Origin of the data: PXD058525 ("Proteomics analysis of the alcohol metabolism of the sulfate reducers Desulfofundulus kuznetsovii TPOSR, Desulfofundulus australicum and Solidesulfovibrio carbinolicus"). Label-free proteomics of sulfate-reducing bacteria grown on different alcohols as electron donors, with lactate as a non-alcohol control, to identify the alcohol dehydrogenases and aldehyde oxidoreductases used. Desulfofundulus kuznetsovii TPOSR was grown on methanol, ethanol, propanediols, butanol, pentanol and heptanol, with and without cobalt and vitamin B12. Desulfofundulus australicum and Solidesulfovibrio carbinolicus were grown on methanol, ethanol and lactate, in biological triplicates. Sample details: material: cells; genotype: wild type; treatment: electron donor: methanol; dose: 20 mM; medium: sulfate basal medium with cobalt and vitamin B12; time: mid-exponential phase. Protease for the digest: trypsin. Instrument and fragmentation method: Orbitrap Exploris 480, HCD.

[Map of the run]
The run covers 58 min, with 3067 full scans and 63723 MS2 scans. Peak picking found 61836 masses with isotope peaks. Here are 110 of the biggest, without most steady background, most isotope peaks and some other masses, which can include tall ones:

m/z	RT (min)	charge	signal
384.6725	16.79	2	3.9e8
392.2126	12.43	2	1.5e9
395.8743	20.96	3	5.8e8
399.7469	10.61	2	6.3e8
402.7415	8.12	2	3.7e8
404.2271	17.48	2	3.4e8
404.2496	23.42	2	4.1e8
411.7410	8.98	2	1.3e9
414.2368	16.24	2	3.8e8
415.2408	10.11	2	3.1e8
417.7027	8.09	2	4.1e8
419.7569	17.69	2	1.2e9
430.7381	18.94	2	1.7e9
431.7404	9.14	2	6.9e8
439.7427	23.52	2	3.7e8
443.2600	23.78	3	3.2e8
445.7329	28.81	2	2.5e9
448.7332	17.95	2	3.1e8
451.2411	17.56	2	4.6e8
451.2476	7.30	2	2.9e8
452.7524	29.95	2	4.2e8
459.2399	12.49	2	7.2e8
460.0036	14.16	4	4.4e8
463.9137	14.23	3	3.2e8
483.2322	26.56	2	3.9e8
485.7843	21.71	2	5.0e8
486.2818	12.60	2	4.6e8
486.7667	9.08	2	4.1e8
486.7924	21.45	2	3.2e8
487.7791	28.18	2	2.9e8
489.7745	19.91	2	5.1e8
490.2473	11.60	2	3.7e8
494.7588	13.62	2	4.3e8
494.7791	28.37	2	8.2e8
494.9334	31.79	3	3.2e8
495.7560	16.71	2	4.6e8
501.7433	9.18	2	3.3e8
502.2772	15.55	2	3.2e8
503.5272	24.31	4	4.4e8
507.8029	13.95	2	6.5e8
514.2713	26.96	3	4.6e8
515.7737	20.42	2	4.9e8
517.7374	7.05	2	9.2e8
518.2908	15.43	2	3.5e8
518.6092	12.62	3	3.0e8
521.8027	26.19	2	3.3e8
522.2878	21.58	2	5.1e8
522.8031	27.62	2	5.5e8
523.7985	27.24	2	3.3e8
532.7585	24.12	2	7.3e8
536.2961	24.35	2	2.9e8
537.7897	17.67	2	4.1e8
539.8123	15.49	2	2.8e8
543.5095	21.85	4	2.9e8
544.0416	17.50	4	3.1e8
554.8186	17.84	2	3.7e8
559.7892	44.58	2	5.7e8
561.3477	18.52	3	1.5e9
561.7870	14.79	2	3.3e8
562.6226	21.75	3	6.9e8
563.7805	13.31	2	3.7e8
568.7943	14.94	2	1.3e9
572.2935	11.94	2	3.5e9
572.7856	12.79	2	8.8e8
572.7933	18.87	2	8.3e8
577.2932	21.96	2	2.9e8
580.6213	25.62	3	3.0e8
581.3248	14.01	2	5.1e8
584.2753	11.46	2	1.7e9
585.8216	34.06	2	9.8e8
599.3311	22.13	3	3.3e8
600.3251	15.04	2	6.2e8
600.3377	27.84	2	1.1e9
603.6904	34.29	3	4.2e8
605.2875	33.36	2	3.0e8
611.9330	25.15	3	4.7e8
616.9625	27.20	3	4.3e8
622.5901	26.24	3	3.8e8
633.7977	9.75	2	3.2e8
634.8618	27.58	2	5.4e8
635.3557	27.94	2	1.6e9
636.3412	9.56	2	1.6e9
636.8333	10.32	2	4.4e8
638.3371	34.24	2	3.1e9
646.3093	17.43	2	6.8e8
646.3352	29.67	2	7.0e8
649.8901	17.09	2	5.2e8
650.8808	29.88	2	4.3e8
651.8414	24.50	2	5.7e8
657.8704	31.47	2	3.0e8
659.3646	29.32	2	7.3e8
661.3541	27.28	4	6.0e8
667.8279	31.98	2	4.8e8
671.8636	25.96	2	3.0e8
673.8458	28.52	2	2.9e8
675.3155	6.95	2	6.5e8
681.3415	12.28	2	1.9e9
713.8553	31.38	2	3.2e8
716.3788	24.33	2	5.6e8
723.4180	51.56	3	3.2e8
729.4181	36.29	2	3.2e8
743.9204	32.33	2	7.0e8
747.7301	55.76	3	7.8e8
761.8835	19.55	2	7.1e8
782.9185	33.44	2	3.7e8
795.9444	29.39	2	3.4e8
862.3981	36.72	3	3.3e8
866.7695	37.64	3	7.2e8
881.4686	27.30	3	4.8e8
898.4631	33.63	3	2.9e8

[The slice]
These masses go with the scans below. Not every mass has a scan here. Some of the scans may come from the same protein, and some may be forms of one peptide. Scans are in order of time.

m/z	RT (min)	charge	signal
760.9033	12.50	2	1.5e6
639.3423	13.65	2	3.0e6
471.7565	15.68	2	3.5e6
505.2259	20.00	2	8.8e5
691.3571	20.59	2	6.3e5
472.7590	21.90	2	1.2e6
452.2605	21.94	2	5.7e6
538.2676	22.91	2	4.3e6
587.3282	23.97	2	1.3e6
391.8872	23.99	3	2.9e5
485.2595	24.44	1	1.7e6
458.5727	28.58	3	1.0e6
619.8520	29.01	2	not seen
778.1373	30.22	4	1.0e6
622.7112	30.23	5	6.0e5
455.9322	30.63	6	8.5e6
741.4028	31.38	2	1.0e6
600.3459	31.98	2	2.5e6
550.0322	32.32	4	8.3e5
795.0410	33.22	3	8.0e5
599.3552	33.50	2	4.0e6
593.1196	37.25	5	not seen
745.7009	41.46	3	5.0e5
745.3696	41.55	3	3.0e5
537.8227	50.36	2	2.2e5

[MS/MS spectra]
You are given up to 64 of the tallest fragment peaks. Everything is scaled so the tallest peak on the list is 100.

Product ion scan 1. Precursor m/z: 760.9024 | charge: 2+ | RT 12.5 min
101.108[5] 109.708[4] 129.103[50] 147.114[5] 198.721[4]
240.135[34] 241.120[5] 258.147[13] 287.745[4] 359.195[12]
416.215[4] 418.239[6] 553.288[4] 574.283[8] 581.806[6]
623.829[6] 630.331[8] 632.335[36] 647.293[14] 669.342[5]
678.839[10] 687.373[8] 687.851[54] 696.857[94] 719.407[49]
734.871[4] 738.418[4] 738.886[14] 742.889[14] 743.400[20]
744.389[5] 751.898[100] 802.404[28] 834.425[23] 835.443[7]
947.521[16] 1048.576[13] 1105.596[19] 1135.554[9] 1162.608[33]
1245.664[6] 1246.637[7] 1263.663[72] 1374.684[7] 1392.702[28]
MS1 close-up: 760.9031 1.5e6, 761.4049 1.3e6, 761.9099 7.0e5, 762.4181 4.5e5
Explained peaks: a1 101.11, y1-H2O 129.10, y1 147.11, b2-H2O 240.14, b2-NH3 241.12, b2 258.15, b3 359.20, b4 416.22, y3 418.24, y10^2+ 553.29, b6 574.28, y11^2+ 581.81, y12-NH3^2+ 623.83, b12^2+ 630.33, y12^2+ 632.34, b13-H2O^2+ 678.84, b7 687.37, b13^2+ 687.85, y13^2+ 696.86, y6 719.41, precursor-H2O^2+ 751.90, b8 802.40, y7 834.43, y8 947.52, y9 1048.58, y10 1105.60, y11 1162.61, y12-H2O 1245.66, y12-NH3 1246.64, y12 1263.66, b13 1374.68, y13 1392.70
Sequence: KETGGTLDSTLRDK, 0.99
Source protein: Alpha-2-macroglobulin (C3Y92_07020, A0A4P6HJG3, Solidesulfovibrio carbinolicus)

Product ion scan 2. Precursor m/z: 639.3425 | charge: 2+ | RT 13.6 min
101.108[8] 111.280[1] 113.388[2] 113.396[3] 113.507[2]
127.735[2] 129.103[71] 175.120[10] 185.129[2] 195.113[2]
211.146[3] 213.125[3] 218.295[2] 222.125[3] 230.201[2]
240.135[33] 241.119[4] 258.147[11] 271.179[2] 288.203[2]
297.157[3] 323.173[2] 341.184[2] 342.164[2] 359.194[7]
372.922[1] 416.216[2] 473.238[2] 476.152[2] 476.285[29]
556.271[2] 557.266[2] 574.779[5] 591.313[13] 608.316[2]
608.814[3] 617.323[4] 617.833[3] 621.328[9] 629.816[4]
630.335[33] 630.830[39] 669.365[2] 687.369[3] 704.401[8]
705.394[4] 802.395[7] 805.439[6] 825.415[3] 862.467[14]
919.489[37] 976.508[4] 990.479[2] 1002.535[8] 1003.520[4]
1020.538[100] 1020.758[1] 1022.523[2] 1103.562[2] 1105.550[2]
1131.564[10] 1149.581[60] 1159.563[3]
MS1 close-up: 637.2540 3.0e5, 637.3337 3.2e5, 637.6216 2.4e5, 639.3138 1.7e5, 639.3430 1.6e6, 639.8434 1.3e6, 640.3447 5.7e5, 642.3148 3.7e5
Relative to scan 1, this peptide measures about 243.12 Da lighter. Shared peaks include scan 1's b2, b3, b4, b7 and b8. Shifted by that mass: that scan's y3 to 175.12 (y1 here), y6 to 476.29 (y4 here), y7 to 591.31 (y5 here), y8 to 704.40 (y6 here), y9 to 805.44 (y7 here).
Explained peaks: a1 101.11, y1 175.12, b2-H2O 240.14, b2-NH3 241.12, b2 258.15, y2-NH3 271.18, y2 288.20, b3-H2O 341.18, b3-NH3 342.16, b3 359.19, b4 416.22, b5 473.24, y4 476.29, b6-H2O 556.27, y5 591.31, precursor-H2O^2+ 630.34, precursor-NH3^2+ 630.83, b7-H2O 669.37, b7 687.37, y6 704.40, b8 802.40, y7 805.44, y8 862.47, y9 919.49, b10 990.48, y10-H2O 1002.54, y10 1020.54, b11 1103.56, y11-H2O 1131.56, y11 1149.58
Sequence: KETGGTLDSTLR, 0.99
Source protein: Alpha-2-macroglobulin (C3Y92_07020, A0A4P6HJG3, Solidesulfovibrio carbinolicus)

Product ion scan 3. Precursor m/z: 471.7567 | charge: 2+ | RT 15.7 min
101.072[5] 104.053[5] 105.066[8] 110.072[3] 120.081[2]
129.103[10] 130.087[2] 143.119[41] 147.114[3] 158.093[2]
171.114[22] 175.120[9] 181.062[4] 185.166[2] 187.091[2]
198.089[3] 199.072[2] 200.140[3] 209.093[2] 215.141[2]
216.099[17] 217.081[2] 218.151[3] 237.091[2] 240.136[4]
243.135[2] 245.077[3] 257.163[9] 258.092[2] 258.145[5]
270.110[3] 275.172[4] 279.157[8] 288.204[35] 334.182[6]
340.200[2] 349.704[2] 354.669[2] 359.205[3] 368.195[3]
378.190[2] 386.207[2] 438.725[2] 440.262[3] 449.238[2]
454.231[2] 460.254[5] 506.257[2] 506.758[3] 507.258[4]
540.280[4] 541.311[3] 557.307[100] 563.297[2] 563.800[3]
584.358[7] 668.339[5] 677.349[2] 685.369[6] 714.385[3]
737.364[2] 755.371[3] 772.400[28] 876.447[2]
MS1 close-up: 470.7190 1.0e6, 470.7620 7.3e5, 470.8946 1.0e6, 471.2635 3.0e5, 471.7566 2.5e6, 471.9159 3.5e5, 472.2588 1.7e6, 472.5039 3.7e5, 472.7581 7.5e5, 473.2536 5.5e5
Explained peaks: Q immonium 101.07, a2 143.12, y1-NH3 158.09, b2 171.11, y1 175.12, int. SQ-H2O 198.09, int. SQ 216.10, b3-H2O 240.14, b3 258.15, int. PGD 270.11, y5^2+ 279.16, y2 288.20, y6-H2O^2+ 334.18, b4-H2O 368.20, y7-NH3^2+ 378.19, b4 386.21, y4 460.25, b6 540.28, y5 557.31, y6-NH3 668.34, y6 685.37, y7-NH3 755.37, y7 772.40
Sequence: GLSQPGDLR, 0.99
Source protein: Alpha-2-macroglobulin (C3Y92_07020, A0A4P6HJG3, Solidesulfovibrio carbinolicus)

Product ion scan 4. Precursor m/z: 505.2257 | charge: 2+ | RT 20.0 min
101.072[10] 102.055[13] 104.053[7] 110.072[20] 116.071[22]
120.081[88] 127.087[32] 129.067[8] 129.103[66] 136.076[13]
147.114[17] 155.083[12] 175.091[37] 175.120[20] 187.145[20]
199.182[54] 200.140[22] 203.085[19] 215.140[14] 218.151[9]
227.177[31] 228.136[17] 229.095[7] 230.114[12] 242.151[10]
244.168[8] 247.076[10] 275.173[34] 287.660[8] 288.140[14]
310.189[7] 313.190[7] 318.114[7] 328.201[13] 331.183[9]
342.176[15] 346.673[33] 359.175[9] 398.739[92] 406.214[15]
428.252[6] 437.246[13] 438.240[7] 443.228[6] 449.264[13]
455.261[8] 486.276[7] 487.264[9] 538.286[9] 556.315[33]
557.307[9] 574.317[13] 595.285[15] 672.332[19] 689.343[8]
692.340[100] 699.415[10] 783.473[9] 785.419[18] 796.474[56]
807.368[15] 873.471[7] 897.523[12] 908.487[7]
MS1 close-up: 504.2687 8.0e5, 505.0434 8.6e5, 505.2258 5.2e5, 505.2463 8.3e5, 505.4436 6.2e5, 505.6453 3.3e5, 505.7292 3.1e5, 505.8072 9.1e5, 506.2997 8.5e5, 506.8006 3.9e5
Explained peaks: E immonium 102.06, M immonium 104.05, F immonium 120.08, a2 175.09, y1 175.12, b2 203.09, b3 318.11, y6^2+ 346.67, y5 595.29, y6 692.34, y7 807.37
Sequence: AMDPGSFER, 0.60; else none of these, 0.40
Source protein: Alpha-2-macroglobulin (C3Y92_07020, A0A4P6HJG3, Solidesulfovibrio carbinolicus), if the peptide is right
Probable second peptide in the scan: INNLIQAKP, 2+, precursor 505.81. Ions: y1 116.07, b2 228.14, y2 244.17, b3 342.18, b4 455.26, y7 783.47, y8 897.52

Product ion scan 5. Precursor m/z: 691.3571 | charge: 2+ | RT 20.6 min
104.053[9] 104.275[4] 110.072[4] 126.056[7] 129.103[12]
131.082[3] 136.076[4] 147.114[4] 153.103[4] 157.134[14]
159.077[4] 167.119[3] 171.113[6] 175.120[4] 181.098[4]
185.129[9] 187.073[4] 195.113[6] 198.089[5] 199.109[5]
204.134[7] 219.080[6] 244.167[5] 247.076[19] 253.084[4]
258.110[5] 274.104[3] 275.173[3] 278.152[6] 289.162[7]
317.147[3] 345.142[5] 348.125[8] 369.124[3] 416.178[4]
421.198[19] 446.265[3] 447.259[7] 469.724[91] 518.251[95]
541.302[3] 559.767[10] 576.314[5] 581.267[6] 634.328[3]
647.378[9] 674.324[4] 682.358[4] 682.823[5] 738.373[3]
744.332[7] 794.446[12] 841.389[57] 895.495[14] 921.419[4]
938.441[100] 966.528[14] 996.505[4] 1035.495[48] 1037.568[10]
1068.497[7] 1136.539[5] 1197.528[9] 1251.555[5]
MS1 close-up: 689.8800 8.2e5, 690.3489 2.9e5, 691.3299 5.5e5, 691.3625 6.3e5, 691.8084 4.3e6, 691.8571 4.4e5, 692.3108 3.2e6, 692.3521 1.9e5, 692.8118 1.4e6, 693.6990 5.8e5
Explained peaks: y1-H2O 129.10, a2 131.08, y1 147.11, b2 159.08, b3-H2O 198.09, y2 204.13, y3 275.17, a4 317.15, b4 345.14, b5 416.18, y5 447.26, y7 647.38, y8 794.45, y9 895.50, y10 966.53, y11 1037.57
Sequence: ASGEAATFTVTAAGK, 0.90
Source protein: Alpha-2-macroglobulin (C3Y92_07020, A0A4P6HJG3, Solidesulfovibrio carbinolicus)
Probable second peptide in the scan: MDTPPPYYENR, 2+, precursor 691.81. Ions: y1 175.12, b2 247.08, y2 289.16, b3 348.13, y4 581.27, y5 744.33, y6 841.39, y7 938.44, y8 1035.50, y9 1136.54

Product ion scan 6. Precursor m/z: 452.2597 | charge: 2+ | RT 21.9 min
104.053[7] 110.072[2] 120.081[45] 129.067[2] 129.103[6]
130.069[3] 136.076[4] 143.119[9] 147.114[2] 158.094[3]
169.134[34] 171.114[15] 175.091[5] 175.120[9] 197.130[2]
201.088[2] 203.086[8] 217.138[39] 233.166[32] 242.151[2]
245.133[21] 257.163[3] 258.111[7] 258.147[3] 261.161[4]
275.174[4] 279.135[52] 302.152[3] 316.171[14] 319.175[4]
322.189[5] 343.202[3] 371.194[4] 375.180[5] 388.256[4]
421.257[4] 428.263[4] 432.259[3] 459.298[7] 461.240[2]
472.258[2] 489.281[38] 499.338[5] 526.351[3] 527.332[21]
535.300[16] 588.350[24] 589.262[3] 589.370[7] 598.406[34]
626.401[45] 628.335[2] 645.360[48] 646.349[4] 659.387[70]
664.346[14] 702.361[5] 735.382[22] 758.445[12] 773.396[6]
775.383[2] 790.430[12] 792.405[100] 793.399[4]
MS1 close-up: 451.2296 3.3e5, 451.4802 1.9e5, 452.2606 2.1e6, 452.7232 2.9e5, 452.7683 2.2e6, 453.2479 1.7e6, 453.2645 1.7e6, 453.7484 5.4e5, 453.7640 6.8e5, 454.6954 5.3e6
Explained peaks: M immonium 104.05, y1-NH3 158.09, y1 175.12, a2 217.14, b2 245.13, int. GLS 258.15, b3 316.17, y3 319.18, y4 432.26, b5 472.26, y5 489.28, y6 588.35, y7 659.39, y8-NH3 773.40, y8 790.43
Sequence: LMAVGLSGR, 0.99
Source protein: Alpha-2-macroglobulin (C3Y92_07020, A0A4P6HJG3, Solidesulfovibrio carbinolicus)
Probable second peptide in the scan: IGAENVFR, 2+, precursor 453.25. Ions: b2 171.11, b3 242.15, y2 322.19, b4 371.19, y3 421.26, y4 535.30, y5 664.35, y6 735.38, y7 792.41

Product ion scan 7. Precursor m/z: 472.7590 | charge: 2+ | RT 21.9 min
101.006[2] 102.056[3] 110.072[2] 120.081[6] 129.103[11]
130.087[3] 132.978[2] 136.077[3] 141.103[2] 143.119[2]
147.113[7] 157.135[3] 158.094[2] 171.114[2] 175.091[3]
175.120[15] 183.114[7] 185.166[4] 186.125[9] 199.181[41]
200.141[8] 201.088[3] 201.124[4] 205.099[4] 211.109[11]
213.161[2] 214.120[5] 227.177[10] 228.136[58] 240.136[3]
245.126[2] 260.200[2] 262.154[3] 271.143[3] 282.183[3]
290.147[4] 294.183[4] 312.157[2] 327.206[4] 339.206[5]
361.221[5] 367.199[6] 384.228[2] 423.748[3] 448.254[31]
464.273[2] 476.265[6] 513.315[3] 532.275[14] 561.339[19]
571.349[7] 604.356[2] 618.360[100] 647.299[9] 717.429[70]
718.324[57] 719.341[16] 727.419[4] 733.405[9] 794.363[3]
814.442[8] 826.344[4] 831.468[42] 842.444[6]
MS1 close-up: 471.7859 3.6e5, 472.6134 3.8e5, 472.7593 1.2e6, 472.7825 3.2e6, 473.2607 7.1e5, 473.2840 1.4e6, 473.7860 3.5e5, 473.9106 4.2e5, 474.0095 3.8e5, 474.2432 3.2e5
Explained peaks: E immonium 102.06, y1-NH3 158.09, y1 175.12, a2 199.18, b2 227.18, y2 290.15, y4 532.28, y5 647.30
Sequence: LIADLEDR, 0.70; else none of these, 0.30
Source protein: tRNA(Ile)-lysidine synthetase (C3Y92_06855, A0A4P6HZV8, Solidesulfovibrio carbinolicus), if the peptide is right

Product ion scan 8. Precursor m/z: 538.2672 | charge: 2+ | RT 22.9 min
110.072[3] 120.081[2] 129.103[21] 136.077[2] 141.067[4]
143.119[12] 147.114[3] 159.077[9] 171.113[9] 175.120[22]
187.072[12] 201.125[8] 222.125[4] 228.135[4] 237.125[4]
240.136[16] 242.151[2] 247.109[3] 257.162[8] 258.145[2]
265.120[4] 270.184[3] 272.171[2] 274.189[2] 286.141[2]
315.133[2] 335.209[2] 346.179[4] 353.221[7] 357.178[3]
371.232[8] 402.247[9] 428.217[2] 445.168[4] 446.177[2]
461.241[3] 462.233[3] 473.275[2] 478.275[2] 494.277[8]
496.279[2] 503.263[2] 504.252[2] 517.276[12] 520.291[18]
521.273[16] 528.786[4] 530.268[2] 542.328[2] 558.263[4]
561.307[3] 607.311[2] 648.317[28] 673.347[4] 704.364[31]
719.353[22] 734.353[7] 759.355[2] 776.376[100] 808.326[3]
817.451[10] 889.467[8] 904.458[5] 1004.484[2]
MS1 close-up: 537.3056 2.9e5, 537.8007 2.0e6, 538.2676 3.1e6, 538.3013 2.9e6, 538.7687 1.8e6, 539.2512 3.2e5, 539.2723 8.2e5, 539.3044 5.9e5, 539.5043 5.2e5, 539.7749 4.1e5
Explained peaks: int. IG-CO 143.12, a2 159.08, int. IG 171.11, y1 175.12, b2 187.07, int. NL 228.14, int. IGA 242.15, int. DIG 286.14, b4 357.18, y3 402.25, b5 428.22, y4 517.28, y5 648.32, y6 719.35, y7-NH3 759.36, y7 776.38, y8 889.47, y9 1004.48
Sequence: ADIGAMDNLR, 0.99
Source protein: Alpha-2-macroglobulin (C3Y92_07020, A0A4P6HJG3, Solidesulfovibrio carbinolicus)

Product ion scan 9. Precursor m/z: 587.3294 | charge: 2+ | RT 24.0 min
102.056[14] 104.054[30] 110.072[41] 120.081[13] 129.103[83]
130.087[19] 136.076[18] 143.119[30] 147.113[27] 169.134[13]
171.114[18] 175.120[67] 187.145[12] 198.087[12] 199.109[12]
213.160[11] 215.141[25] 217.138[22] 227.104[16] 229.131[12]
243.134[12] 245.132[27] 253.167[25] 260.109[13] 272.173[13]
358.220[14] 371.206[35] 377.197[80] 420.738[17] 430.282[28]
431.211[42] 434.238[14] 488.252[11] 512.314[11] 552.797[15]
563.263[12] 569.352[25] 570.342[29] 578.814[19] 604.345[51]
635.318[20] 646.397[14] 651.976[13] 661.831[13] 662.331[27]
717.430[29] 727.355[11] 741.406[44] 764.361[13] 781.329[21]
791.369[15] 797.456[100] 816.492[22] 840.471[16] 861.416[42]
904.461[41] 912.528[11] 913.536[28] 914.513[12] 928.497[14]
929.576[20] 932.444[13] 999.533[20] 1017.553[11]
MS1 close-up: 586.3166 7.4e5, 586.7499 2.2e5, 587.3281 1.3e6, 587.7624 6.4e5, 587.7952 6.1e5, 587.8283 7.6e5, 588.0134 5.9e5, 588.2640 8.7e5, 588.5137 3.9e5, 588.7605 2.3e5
Explained peaks: E immonium 102.06, M immonium 104.05, y1 175.12, y2-NH3 229.13, b2-NH3 253.17, y3 377.20, y5 563.26, precursor-NH3^2+ 578.81, y6 662.33, y7 791.37, b7 797.46, y8 904.46, b8 928.50, b9 999.53
Sequence: LRLEVADMAR, 0.99
Source protein: histidine kinase (C3Y92_19760, A0A4P6HPX2, Solidesulfovibrio carbinolicus)

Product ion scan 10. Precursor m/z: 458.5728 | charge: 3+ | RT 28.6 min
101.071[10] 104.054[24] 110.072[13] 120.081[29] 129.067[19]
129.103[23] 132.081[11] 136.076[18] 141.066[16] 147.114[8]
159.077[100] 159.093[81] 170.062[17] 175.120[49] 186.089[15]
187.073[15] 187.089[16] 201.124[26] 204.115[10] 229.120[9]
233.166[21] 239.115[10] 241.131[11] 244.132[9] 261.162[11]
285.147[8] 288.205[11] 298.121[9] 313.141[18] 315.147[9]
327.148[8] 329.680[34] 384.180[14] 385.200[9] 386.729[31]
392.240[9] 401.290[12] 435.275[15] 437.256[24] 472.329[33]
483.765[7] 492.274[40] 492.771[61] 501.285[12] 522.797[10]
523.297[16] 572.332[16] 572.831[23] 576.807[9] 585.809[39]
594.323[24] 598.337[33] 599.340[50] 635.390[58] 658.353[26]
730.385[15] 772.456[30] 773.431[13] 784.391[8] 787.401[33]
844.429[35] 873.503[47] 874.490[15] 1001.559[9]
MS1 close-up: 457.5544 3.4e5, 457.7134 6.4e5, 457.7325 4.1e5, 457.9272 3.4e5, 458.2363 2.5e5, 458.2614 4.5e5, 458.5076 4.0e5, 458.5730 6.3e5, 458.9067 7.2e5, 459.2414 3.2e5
Explained peaks: Q immonium 101.07, H immonium 110.07, Y immonium 136.08, a2 159.08, W immonium 159.09, y1 175.12, b2 187.07, int. TH 239.12, y2 288.21, int. WQ 315.15, y6^2+ 386.73, y3 401.29, y7^2+ 437.26, y4 472.33, y8-H2O^2+ 492.27, y8-NH3^2+ 492.77, y8^2+ 501.29, y9-NH3^2+ 585.81, y9^2+ 594.32, y5 635.39, y6 772.46, y7 873.50, y8 1001.56
Sequence: DAWQTHYALLR, 0.99
Source protein: Alpha-2-macroglobulin (C3Y92_07020, A0A4P6HJG3, Solidesulfovibrio carbinolicus)

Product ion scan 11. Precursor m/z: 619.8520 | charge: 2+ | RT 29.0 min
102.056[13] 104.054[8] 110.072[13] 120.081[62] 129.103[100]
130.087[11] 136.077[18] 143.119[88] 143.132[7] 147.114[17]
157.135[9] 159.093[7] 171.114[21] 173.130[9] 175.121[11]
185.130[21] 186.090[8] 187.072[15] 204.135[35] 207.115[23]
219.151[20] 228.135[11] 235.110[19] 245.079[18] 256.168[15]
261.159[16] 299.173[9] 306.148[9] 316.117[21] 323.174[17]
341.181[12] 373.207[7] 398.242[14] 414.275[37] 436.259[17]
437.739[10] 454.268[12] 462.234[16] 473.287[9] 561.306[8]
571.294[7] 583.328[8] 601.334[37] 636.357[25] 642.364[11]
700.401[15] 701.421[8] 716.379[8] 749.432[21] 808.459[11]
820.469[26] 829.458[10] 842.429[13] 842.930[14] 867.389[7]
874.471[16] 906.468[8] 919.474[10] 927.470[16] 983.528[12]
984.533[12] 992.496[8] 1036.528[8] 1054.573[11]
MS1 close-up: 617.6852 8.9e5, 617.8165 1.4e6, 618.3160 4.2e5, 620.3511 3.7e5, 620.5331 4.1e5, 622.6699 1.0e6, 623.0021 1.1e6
Explained peaks: Y immonium 136.08, a2 157.14, y1 175.12, b2 185.13, b3 256.17, y4 473.29, y5 636.36, y6 749.43, y7 820.47, y8 983.53, y8 M+1 984.53, y9 1054.57
Sequence: LAAYALYVQAR, 0.99
Source protein: Alpha-2-macroglobulin (C3Y92_07020, A0A4P6HJG3, Solidesulfovibrio carbinolicus)

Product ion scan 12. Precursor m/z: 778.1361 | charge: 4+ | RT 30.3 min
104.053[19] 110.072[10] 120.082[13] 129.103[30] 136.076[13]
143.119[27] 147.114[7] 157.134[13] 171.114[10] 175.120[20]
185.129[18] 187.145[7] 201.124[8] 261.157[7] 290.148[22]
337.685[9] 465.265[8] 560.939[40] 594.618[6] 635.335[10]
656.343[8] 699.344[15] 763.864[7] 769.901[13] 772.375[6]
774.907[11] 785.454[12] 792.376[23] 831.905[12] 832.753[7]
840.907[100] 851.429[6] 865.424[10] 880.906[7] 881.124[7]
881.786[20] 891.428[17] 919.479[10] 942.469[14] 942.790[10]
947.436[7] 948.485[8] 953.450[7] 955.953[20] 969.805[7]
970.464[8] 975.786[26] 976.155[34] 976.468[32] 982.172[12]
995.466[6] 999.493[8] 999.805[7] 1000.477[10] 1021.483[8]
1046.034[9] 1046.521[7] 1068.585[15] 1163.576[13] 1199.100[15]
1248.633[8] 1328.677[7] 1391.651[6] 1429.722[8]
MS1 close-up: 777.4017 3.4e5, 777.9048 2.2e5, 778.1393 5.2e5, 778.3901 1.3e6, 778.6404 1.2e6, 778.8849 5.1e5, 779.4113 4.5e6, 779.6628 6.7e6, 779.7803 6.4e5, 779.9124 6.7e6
Explained peaks: M immonium 104.05, H immonium 110.07, a2 157.13, y1 175.12, b2 185.13, y2 290.15, y5^2+ 337.69, y15^3+ 560.94, y16^3+ 594.62, y5-H2O 656.34, y12^2+ 699.34, y13^2+ 763.86, b7 785.45, y14^2+ 792.38, y15-H2O^2+ 831.91, y15^2+ 840.91, y22^3+ 865.42, y16^2+ 891.43, y17-NH3^2+ 947.44, y17^2+ 955.95, y26^3+ 999.49, b18^2+ 1000.48, y18^2+ 1021.48, b9 1068.59, b11 1328.68, b12 1429.72
Sequence: LATTERLPWMETPGEGETAHLDLRDDR, 0.99
Source protein: Alpha-2-macroglobulin (C3Y92_07020, A0A4P6HJG3, Solidesulfovibrio carbinolicus)

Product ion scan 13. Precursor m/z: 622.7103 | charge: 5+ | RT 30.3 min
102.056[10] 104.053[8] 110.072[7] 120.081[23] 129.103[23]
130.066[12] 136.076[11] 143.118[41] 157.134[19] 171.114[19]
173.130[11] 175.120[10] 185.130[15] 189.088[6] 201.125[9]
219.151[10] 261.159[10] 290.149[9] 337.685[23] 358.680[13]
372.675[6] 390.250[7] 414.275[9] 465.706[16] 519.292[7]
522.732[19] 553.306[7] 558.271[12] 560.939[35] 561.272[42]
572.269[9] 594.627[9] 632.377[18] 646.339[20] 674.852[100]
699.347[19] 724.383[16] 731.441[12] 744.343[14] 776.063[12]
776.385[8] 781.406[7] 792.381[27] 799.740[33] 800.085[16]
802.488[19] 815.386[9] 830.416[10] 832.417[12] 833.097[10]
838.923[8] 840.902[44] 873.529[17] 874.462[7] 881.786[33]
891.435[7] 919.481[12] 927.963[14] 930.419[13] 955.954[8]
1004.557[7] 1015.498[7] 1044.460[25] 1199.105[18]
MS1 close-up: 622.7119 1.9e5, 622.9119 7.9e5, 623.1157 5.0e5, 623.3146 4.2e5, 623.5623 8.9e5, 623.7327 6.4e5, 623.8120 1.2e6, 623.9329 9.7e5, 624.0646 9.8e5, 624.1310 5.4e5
The same neutral mass as scan 12, at another charge and at about the same time. Recurring here: scan 12's y5^2+, y12^2+, y14^2+, y15^2+, y15^3+, y16^2+, y16^3+ and y17^2+.
Explained peaks: E immonium 102.06, M immonium 104.05, H immonium 110.07, a2 157.13, y1 175.12, b2 185.13, y2 290.15, y5^2+ 337.69, y15^3+ 560.94, y4 561.27, y16^3+ 594.63, y12^2+ 699.35, y14^2+ 792.38, y15^2+ 840.90, y16^2+ 891.44, y17^2+ 955.95
Sequence: LATTERLPWMETPGEGETAHLDLRDDR, 0.90
Source protein: Alpha-2-macroglobulin (C3Y92_07020, A0A4P6HJG3, Solidesulfovibrio carbinolicus)

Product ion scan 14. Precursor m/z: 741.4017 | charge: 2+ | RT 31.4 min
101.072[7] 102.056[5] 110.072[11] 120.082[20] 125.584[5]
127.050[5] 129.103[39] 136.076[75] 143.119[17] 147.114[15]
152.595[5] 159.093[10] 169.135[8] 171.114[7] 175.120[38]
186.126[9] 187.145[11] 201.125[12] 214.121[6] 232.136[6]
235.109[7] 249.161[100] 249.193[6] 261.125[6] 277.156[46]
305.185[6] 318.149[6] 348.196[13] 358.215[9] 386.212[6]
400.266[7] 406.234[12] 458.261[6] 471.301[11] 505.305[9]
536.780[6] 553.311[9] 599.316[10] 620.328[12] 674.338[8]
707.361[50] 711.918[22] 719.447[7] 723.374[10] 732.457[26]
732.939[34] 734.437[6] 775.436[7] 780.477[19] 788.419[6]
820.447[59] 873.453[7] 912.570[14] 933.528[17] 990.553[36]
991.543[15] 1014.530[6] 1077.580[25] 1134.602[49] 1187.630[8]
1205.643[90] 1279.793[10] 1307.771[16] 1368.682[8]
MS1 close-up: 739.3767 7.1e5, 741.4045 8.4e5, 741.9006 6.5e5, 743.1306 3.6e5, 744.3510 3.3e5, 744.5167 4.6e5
Explained peaks: y1-H2O 129.10, Y immonium 136.08, int. GL-CO 143.12, y1 147.11, int. GL 171.11, y2-NH3 201.13, int. YA 235.11, a2 249.16, b2 277.16, y3 305.19, b3 348.20, y4 406.23, y9-H2O^2+ 458.26, y5 505.31, y6 620.33, y7 707.36, b8 775.44, y8 820.45, y9 933.53, y10 990.55, y11 1077.58, y12 1134.60, y13-H2O 1187.63, y13 1205.64, y14 1368.68
Sequence: LYAGSGLLSDVTSAK, 0.99
Source protein: Alpha-2-macroglobulin (C3Y92_07020, A0A4P6HJG3, Solidesulfovibrio carbinolicus)

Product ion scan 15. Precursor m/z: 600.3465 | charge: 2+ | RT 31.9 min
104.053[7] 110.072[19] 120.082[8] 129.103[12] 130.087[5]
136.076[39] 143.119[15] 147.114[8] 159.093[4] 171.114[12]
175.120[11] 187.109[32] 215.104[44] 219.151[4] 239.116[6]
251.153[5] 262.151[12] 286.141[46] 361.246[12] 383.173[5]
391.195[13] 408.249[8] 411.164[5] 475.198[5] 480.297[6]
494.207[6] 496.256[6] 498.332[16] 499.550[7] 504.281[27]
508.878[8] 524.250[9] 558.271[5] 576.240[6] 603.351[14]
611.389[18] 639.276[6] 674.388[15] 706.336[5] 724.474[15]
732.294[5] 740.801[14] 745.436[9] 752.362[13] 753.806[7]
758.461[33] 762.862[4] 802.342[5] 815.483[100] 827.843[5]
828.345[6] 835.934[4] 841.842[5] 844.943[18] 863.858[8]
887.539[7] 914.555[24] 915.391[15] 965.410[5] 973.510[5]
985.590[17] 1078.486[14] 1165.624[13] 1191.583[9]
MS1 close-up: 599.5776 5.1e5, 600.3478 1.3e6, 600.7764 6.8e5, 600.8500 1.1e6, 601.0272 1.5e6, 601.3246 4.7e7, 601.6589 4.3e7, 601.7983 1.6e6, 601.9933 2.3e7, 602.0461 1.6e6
Explained peaks: Y immonium 136.08, y1 175.12, a2 187.11, b2 215.10, b3 286.14, y7^2+ 408.25, y6 758.46, y7 815.48, y8 914.56, y9 985.59
Sequence: DVAVGPYPLIR, 0.99
Source protein: Alpha-2-macroglobulin (C3Y92_07020, A0A4P6HJG3, Solidesulfovibrio carbinolicus)
Probable second peptide in the scan: LGTDHIDYYLLHTLK, 3+, precursor 601.33. Ions: y1 147.11, b2 171.11, y3 361.25, b5 524.25, y5 611.39, y6 724.47, b7 752.36, y7 887.54, b9 1078.49, b10 1191.58

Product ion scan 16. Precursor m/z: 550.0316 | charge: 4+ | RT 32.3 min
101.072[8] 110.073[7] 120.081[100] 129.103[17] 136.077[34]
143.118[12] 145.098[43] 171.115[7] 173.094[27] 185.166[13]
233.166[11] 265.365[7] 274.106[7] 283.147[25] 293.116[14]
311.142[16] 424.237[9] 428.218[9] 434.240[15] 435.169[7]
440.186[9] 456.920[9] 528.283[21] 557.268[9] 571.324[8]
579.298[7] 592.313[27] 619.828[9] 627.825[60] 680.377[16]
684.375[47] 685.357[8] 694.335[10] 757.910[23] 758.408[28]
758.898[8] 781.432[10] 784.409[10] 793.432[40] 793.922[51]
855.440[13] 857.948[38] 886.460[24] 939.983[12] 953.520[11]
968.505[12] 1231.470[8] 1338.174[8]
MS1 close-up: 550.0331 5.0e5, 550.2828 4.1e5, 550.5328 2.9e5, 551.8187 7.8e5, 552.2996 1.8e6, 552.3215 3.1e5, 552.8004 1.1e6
Explained peaks: Q immonium 101.07, H immonium 110.07, F immonium 120.08, Y immonium 136.08, a2 145.10, b2 173.09, int. FY-CO 283.15, int. YE 293.12, int. FY 311.14, int. FYE 440.19, y10^2+ 528.28, y11^2+ 592.31, y13^2+ 684.38, y14^2+ 757.91, y14^2+ M+1 758.41, y15^2+ 793.43, y16^2+ 857.95
Sequence: TAFYEAFLAQGRPHFAGASR, 0.90
Source protein: tRNA(Ile)-lysidine synthetase (C3Y92_06855, A0A4P6HZV8, Solidesulfovibrio carbinolicus)

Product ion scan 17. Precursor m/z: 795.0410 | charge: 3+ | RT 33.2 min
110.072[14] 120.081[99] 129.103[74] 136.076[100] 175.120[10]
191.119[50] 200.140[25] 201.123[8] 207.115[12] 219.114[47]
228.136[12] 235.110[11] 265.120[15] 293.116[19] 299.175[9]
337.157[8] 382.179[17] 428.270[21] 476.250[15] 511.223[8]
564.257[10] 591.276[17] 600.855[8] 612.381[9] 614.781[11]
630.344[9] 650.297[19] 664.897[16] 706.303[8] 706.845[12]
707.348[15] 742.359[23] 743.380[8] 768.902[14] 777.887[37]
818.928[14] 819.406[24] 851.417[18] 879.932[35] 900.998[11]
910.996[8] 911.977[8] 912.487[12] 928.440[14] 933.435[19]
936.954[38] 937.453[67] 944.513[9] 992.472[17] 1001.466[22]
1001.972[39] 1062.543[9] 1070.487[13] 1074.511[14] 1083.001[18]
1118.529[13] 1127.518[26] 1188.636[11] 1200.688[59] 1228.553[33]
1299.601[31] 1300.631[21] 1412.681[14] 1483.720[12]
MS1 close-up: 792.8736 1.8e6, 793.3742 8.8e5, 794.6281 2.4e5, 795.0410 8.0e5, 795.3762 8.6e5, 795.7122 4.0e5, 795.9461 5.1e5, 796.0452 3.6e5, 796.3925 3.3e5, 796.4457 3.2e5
Explained peaks: H immonium 110.07, F immonium 120.08, Y immonium 136.08, y1 175.12, a2 191.12, int. NL-CO 200.14, int. AY-CO 207.12, b2 219.11, int. NL 228.14, int. AY 235.11, int. YE-CO 265.12, int. YE 293.12, b3 382.18, y4 476.25, b4 511.22, y10^2+ 564.26, y5 591.28, y11^2+ 614.78, y12^2+ 650.30, y6 706.30, y13^2+ 706.85, y13^2+ M+1 707.35, y14^2+ 742.36, y15^2+ 777.89, y16^2+ 851.42, y17^2+ 879.93, y18-NH3^2+ 928.44, y8 933.44, y18^2+ 936.95, y18^2+ M+1 937.45, y19-H2O^2+ 992.47, y19^2+ 1001.47, y19^2+ M+1 1001.97, y9 1070.49, y20^2+ 1083.00, y21^2+ 1118.53, y10 1127.52, y11 1228.55, y12 1299.60, y13 1412.68, y14 1483.72
Sequence: FAYENGFAALATGHNLDDETAR, 0.99
Source protein: tRNA(Ile)-lysidine synthetase (C3Y92_06855, A0A4P6HZV8, Solidesulfovibrio carbinolicus)

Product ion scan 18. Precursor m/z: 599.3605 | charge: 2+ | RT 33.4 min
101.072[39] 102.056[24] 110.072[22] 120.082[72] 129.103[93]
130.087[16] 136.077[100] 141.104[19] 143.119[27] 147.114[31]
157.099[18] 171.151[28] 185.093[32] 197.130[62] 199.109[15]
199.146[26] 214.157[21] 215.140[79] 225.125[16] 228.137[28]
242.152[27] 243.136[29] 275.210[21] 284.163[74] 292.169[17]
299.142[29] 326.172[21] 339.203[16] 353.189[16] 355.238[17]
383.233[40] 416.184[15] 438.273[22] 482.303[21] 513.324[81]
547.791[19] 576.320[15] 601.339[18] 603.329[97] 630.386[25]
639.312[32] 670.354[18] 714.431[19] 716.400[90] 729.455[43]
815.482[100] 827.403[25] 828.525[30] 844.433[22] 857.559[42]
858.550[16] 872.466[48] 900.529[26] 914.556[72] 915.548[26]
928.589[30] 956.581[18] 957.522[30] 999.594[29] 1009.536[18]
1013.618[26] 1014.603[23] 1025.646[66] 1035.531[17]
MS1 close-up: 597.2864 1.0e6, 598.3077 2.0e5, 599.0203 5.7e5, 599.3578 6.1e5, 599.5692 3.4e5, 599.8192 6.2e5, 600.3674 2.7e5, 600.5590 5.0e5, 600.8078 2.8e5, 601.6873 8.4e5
Explained peaks: F immonium 120.08, a2 157.10, b2 185.09, b3 284.16, a4 355.24, b4 383.23, b5 482.30, y5 603.33, y6 716.40, y7 815.48, y8 914.56, y9 1013.62
Sequence: SPVVVLPSFPR, 0.99
Source protein: Alpha-2-macroglobulin (C3Y92_07020, A0A4P6HJG3, Solidesulfovibrio carbinolicus)

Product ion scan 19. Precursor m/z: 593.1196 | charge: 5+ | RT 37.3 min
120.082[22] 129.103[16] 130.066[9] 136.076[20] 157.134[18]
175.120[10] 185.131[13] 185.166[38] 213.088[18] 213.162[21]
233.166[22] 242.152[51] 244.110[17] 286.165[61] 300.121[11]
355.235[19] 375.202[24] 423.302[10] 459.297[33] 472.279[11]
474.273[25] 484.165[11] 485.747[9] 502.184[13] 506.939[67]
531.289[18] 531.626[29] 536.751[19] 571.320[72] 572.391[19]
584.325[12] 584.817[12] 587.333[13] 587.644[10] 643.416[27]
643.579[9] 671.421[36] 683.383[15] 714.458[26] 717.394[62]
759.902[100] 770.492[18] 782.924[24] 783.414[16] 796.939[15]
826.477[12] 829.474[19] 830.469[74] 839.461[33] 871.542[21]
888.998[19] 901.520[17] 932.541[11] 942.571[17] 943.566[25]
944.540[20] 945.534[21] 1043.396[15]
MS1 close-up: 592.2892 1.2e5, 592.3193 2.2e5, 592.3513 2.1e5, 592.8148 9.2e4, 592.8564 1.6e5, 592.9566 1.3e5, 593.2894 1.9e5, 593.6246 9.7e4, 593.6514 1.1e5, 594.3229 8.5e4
Explained peaks: y1 175.12, a2 185.17, b2 213.16, y5^2+ 286.17, int. PDS 300.12, y3 375.20, y4 474.27, int. PDSSD 502.18, y10^2+ 536.75, y5 571.32, b17^2+ 889.00, b18^2+ 945.53
Sequence: VLTDLGHVVEGLHVHLGIPDSSDPVAER, 0.90
Source protein: tRNA(Ile)-lysidine synthetase (C3Y92_06855, A0A4P6HZV8, Solidesulfovibrio carbinolicus)

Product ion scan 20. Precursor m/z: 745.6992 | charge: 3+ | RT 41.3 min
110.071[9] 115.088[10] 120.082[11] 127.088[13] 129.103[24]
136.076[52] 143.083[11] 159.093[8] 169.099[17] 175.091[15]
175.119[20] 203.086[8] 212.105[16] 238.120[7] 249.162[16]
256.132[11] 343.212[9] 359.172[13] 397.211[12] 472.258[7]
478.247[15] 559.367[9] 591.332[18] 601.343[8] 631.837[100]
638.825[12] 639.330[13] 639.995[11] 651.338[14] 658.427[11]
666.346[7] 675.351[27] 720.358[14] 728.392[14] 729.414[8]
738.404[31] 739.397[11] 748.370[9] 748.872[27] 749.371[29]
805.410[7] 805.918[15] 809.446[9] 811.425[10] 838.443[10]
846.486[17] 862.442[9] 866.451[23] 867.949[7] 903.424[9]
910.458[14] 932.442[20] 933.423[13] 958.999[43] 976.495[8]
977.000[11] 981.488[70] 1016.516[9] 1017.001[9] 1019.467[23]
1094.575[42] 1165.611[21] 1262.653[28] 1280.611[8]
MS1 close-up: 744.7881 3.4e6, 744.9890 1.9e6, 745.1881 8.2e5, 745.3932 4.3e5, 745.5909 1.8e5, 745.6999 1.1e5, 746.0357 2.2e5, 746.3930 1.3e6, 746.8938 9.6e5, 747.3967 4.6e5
Explained peaks: F immonium 120.08, a2 175.09, y1 175.12, b2 203.09, y6 658.43, y15^2+ 838.44, y8 846.49, y17^2+ 910.46, y18^2+ 959.00, y19^2+ 1016.52
Sequence: AMDPGSFERDNPAGMVLSAIR selected as M+1, 0.90
Source protein: Alpha-2-macroglobulin (C3Y92_07020, A0A4P6HJG3, Solidesulfovibrio carbinolicus)

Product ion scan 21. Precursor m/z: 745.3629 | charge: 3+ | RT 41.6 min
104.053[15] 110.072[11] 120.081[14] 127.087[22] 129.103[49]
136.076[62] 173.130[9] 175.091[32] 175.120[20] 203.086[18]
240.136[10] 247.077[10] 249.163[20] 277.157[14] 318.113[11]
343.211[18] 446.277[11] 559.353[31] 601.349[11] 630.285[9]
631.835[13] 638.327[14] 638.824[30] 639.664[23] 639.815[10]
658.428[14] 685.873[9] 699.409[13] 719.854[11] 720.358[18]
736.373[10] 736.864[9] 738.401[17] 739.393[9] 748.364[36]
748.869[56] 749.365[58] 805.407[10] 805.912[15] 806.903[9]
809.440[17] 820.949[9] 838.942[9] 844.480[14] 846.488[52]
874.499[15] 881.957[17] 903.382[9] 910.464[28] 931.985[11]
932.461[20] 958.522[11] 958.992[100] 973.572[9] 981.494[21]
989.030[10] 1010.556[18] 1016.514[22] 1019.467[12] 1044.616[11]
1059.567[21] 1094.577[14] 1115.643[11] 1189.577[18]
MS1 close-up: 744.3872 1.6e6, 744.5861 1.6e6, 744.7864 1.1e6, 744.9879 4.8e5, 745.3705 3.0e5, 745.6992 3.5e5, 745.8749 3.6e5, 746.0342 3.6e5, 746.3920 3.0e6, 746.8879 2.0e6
Explained peaks: M immonium 104.05, F immonium 120.08, a2 175.09, y1 175.12, b2 203.09, b3 318.11, y4 446.28, y5 559.35, y18^3+ 639.66, y6 658.43, y8 846.49, y16^2+ 881.96, y17^2+ 910.46, y18^2+ 958.99, y19^2+ 1016.51
Sequence: AMDPGSFERDNPAGMVLSAIR, 0.90
Source protein: Alpha-2-macroglobulin (C3Y92_07020, A0A4P6HJG3, Solidesulfovibrio carbinolicus)

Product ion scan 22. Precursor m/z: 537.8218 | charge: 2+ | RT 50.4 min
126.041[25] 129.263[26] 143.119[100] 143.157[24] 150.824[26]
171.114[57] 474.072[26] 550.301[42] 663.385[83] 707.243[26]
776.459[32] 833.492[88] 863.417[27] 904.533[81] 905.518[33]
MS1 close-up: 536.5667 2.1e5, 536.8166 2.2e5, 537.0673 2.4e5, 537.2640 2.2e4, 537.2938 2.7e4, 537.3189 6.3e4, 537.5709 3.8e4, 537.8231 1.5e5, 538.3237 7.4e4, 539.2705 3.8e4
Explained peaks: a2 143.12, b2 171.11, y4 550.30, y5 663.39, y7 833.49, y8 904.53
Sequence: GLAGLLDFLR, 0.99
Source protein: histidine kinase (C3Y92_19760, A0A4P6HPX2, Solidesulfovibrio carbinolicus)

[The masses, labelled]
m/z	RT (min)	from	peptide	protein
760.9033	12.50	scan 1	KETGGTLDSTLRDK	Alpha-2-macroglobulin (A0A4P6HJG3)
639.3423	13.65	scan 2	KETGGTLDSTLR	Alpha-2-macroglobulin (A0A4P6HJG3)
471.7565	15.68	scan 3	GLSQPGDLR	Alpha-2-macroglobulin (A0A4P6HJG3)
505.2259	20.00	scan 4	AMDPGSFER (uncertain)	Alpha-2-macroglobulin (A0A4P6HJG3), if the peptide is right
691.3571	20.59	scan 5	ASGEAATFTVTAAGK	Alpha-2-macroglobulin (A0A4P6HJG3)
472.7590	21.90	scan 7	LIADLEDR (uncertain)	tRNA(Ile)-lysidine synthetase (A0A4P6HZV8), if the peptide is right
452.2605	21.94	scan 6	LMAVGLSGR	Alpha-2-macroglobulin (A0A4P6HJG3)
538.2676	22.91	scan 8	ADIGAMDNLR	Alpha-2-macroglobulin (A0A4P6HJG3)
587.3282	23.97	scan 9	LRLEVADMAR	histidine kinase (A0A4P6HPX2)
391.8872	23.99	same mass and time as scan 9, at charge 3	LRLEVADMAR	histidine kinase (A0A4P6HPX2)
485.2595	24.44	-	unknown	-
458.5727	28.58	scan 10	DAWQTHYALLR	Alpha-2-macroglobulin (A0A4P6HJG3)
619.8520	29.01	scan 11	LAAYALYVQAR	Alpha-2-macroglobulin (A0A4P6HJG3)
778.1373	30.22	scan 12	LATTERLPWMETPGEGETAHLDLRDDR	Alpha-2-macroglobulin (A0A4P6HJG3)
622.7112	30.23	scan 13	LATTERLPWMETPGEGETAHLDLRDDR	Alpha-2-macroglobulin (A0A4P6HJG3)
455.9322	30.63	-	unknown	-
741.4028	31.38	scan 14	LYAGSGLLSDVTSAK	Alpha-2-macroglobulin (A0A4P6HJG3)
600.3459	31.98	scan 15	DVAVGPYPLIR	Alpha-2-macroglobulin (A0A4P6HJG3)
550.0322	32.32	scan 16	TAFYEAFLAQGRPHFAGASR	tRNA(Ile)-lysidine synthetase (A0A4P6HZV8)
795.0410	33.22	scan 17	FAYENGFAALATGHNLDDETAR	tRNA(Ile)-lysidine synthetase (A0A4P6HZV8)
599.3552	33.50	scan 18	SPVVVLPSFPR	Alpha-2-macroglobulin (A0A4P6HJG3)
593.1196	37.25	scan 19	VLTDLGHVVEGLHVHLGIPDSSDPVAER	tRNA(Ile)-lysidine synthetase (A0A4P6HZV8)
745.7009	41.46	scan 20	AMDPGSFERDNPAGMVLSAIR selected as M+1	Alpha-2-macroglobulin (A0A4P6HJG3)
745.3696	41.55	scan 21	AMDPGSFERDNPAGMVLSAIR	Alpha-2-macroglobulin (A0A4P6HJG3)
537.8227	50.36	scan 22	GLAGLLDFLR	histidine kinase (A0A4P6HPX2)

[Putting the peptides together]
- Scans 1, 2, 3, 5, 6, 8, 10, 11, 12, 13, 14, 15, 18, 20 and 21: 13 peptides of Alpha-2-macroglobulin (C3Y92_07020, A0A4P6HJG3, Solidesulfovibrio carbinolicus). These scans cover residues 1195-1203, 1216-1226, 1351-1361, 1396-1416, 1488-1498, 1502-1511, 1554-1567, 1630-1644, 1650-1658, 1750-1776, 1786-1796 and 1820-1834 of its 1834 residues. Scan 4 may belong here too.
- Scans 9 and 22: 2 peptides of histidine kinase (C3Y92_19760, A0A4P6HPX2, Solidesulfovibrio carbinolicus). These scans cover residues 67-76 and 314-323 of its 467 residues.
- Scans 16, 17 and 19: 3 peptides of tRNA(Ile)-lysidine synthetase (C3Y92_06855, A0A4P6HZV8, Solidesulfovibrio carbinolicus). These scans cover residues 66-93, 143-164 and 248-267 of its 308 residues. Scan 7 may belong here too.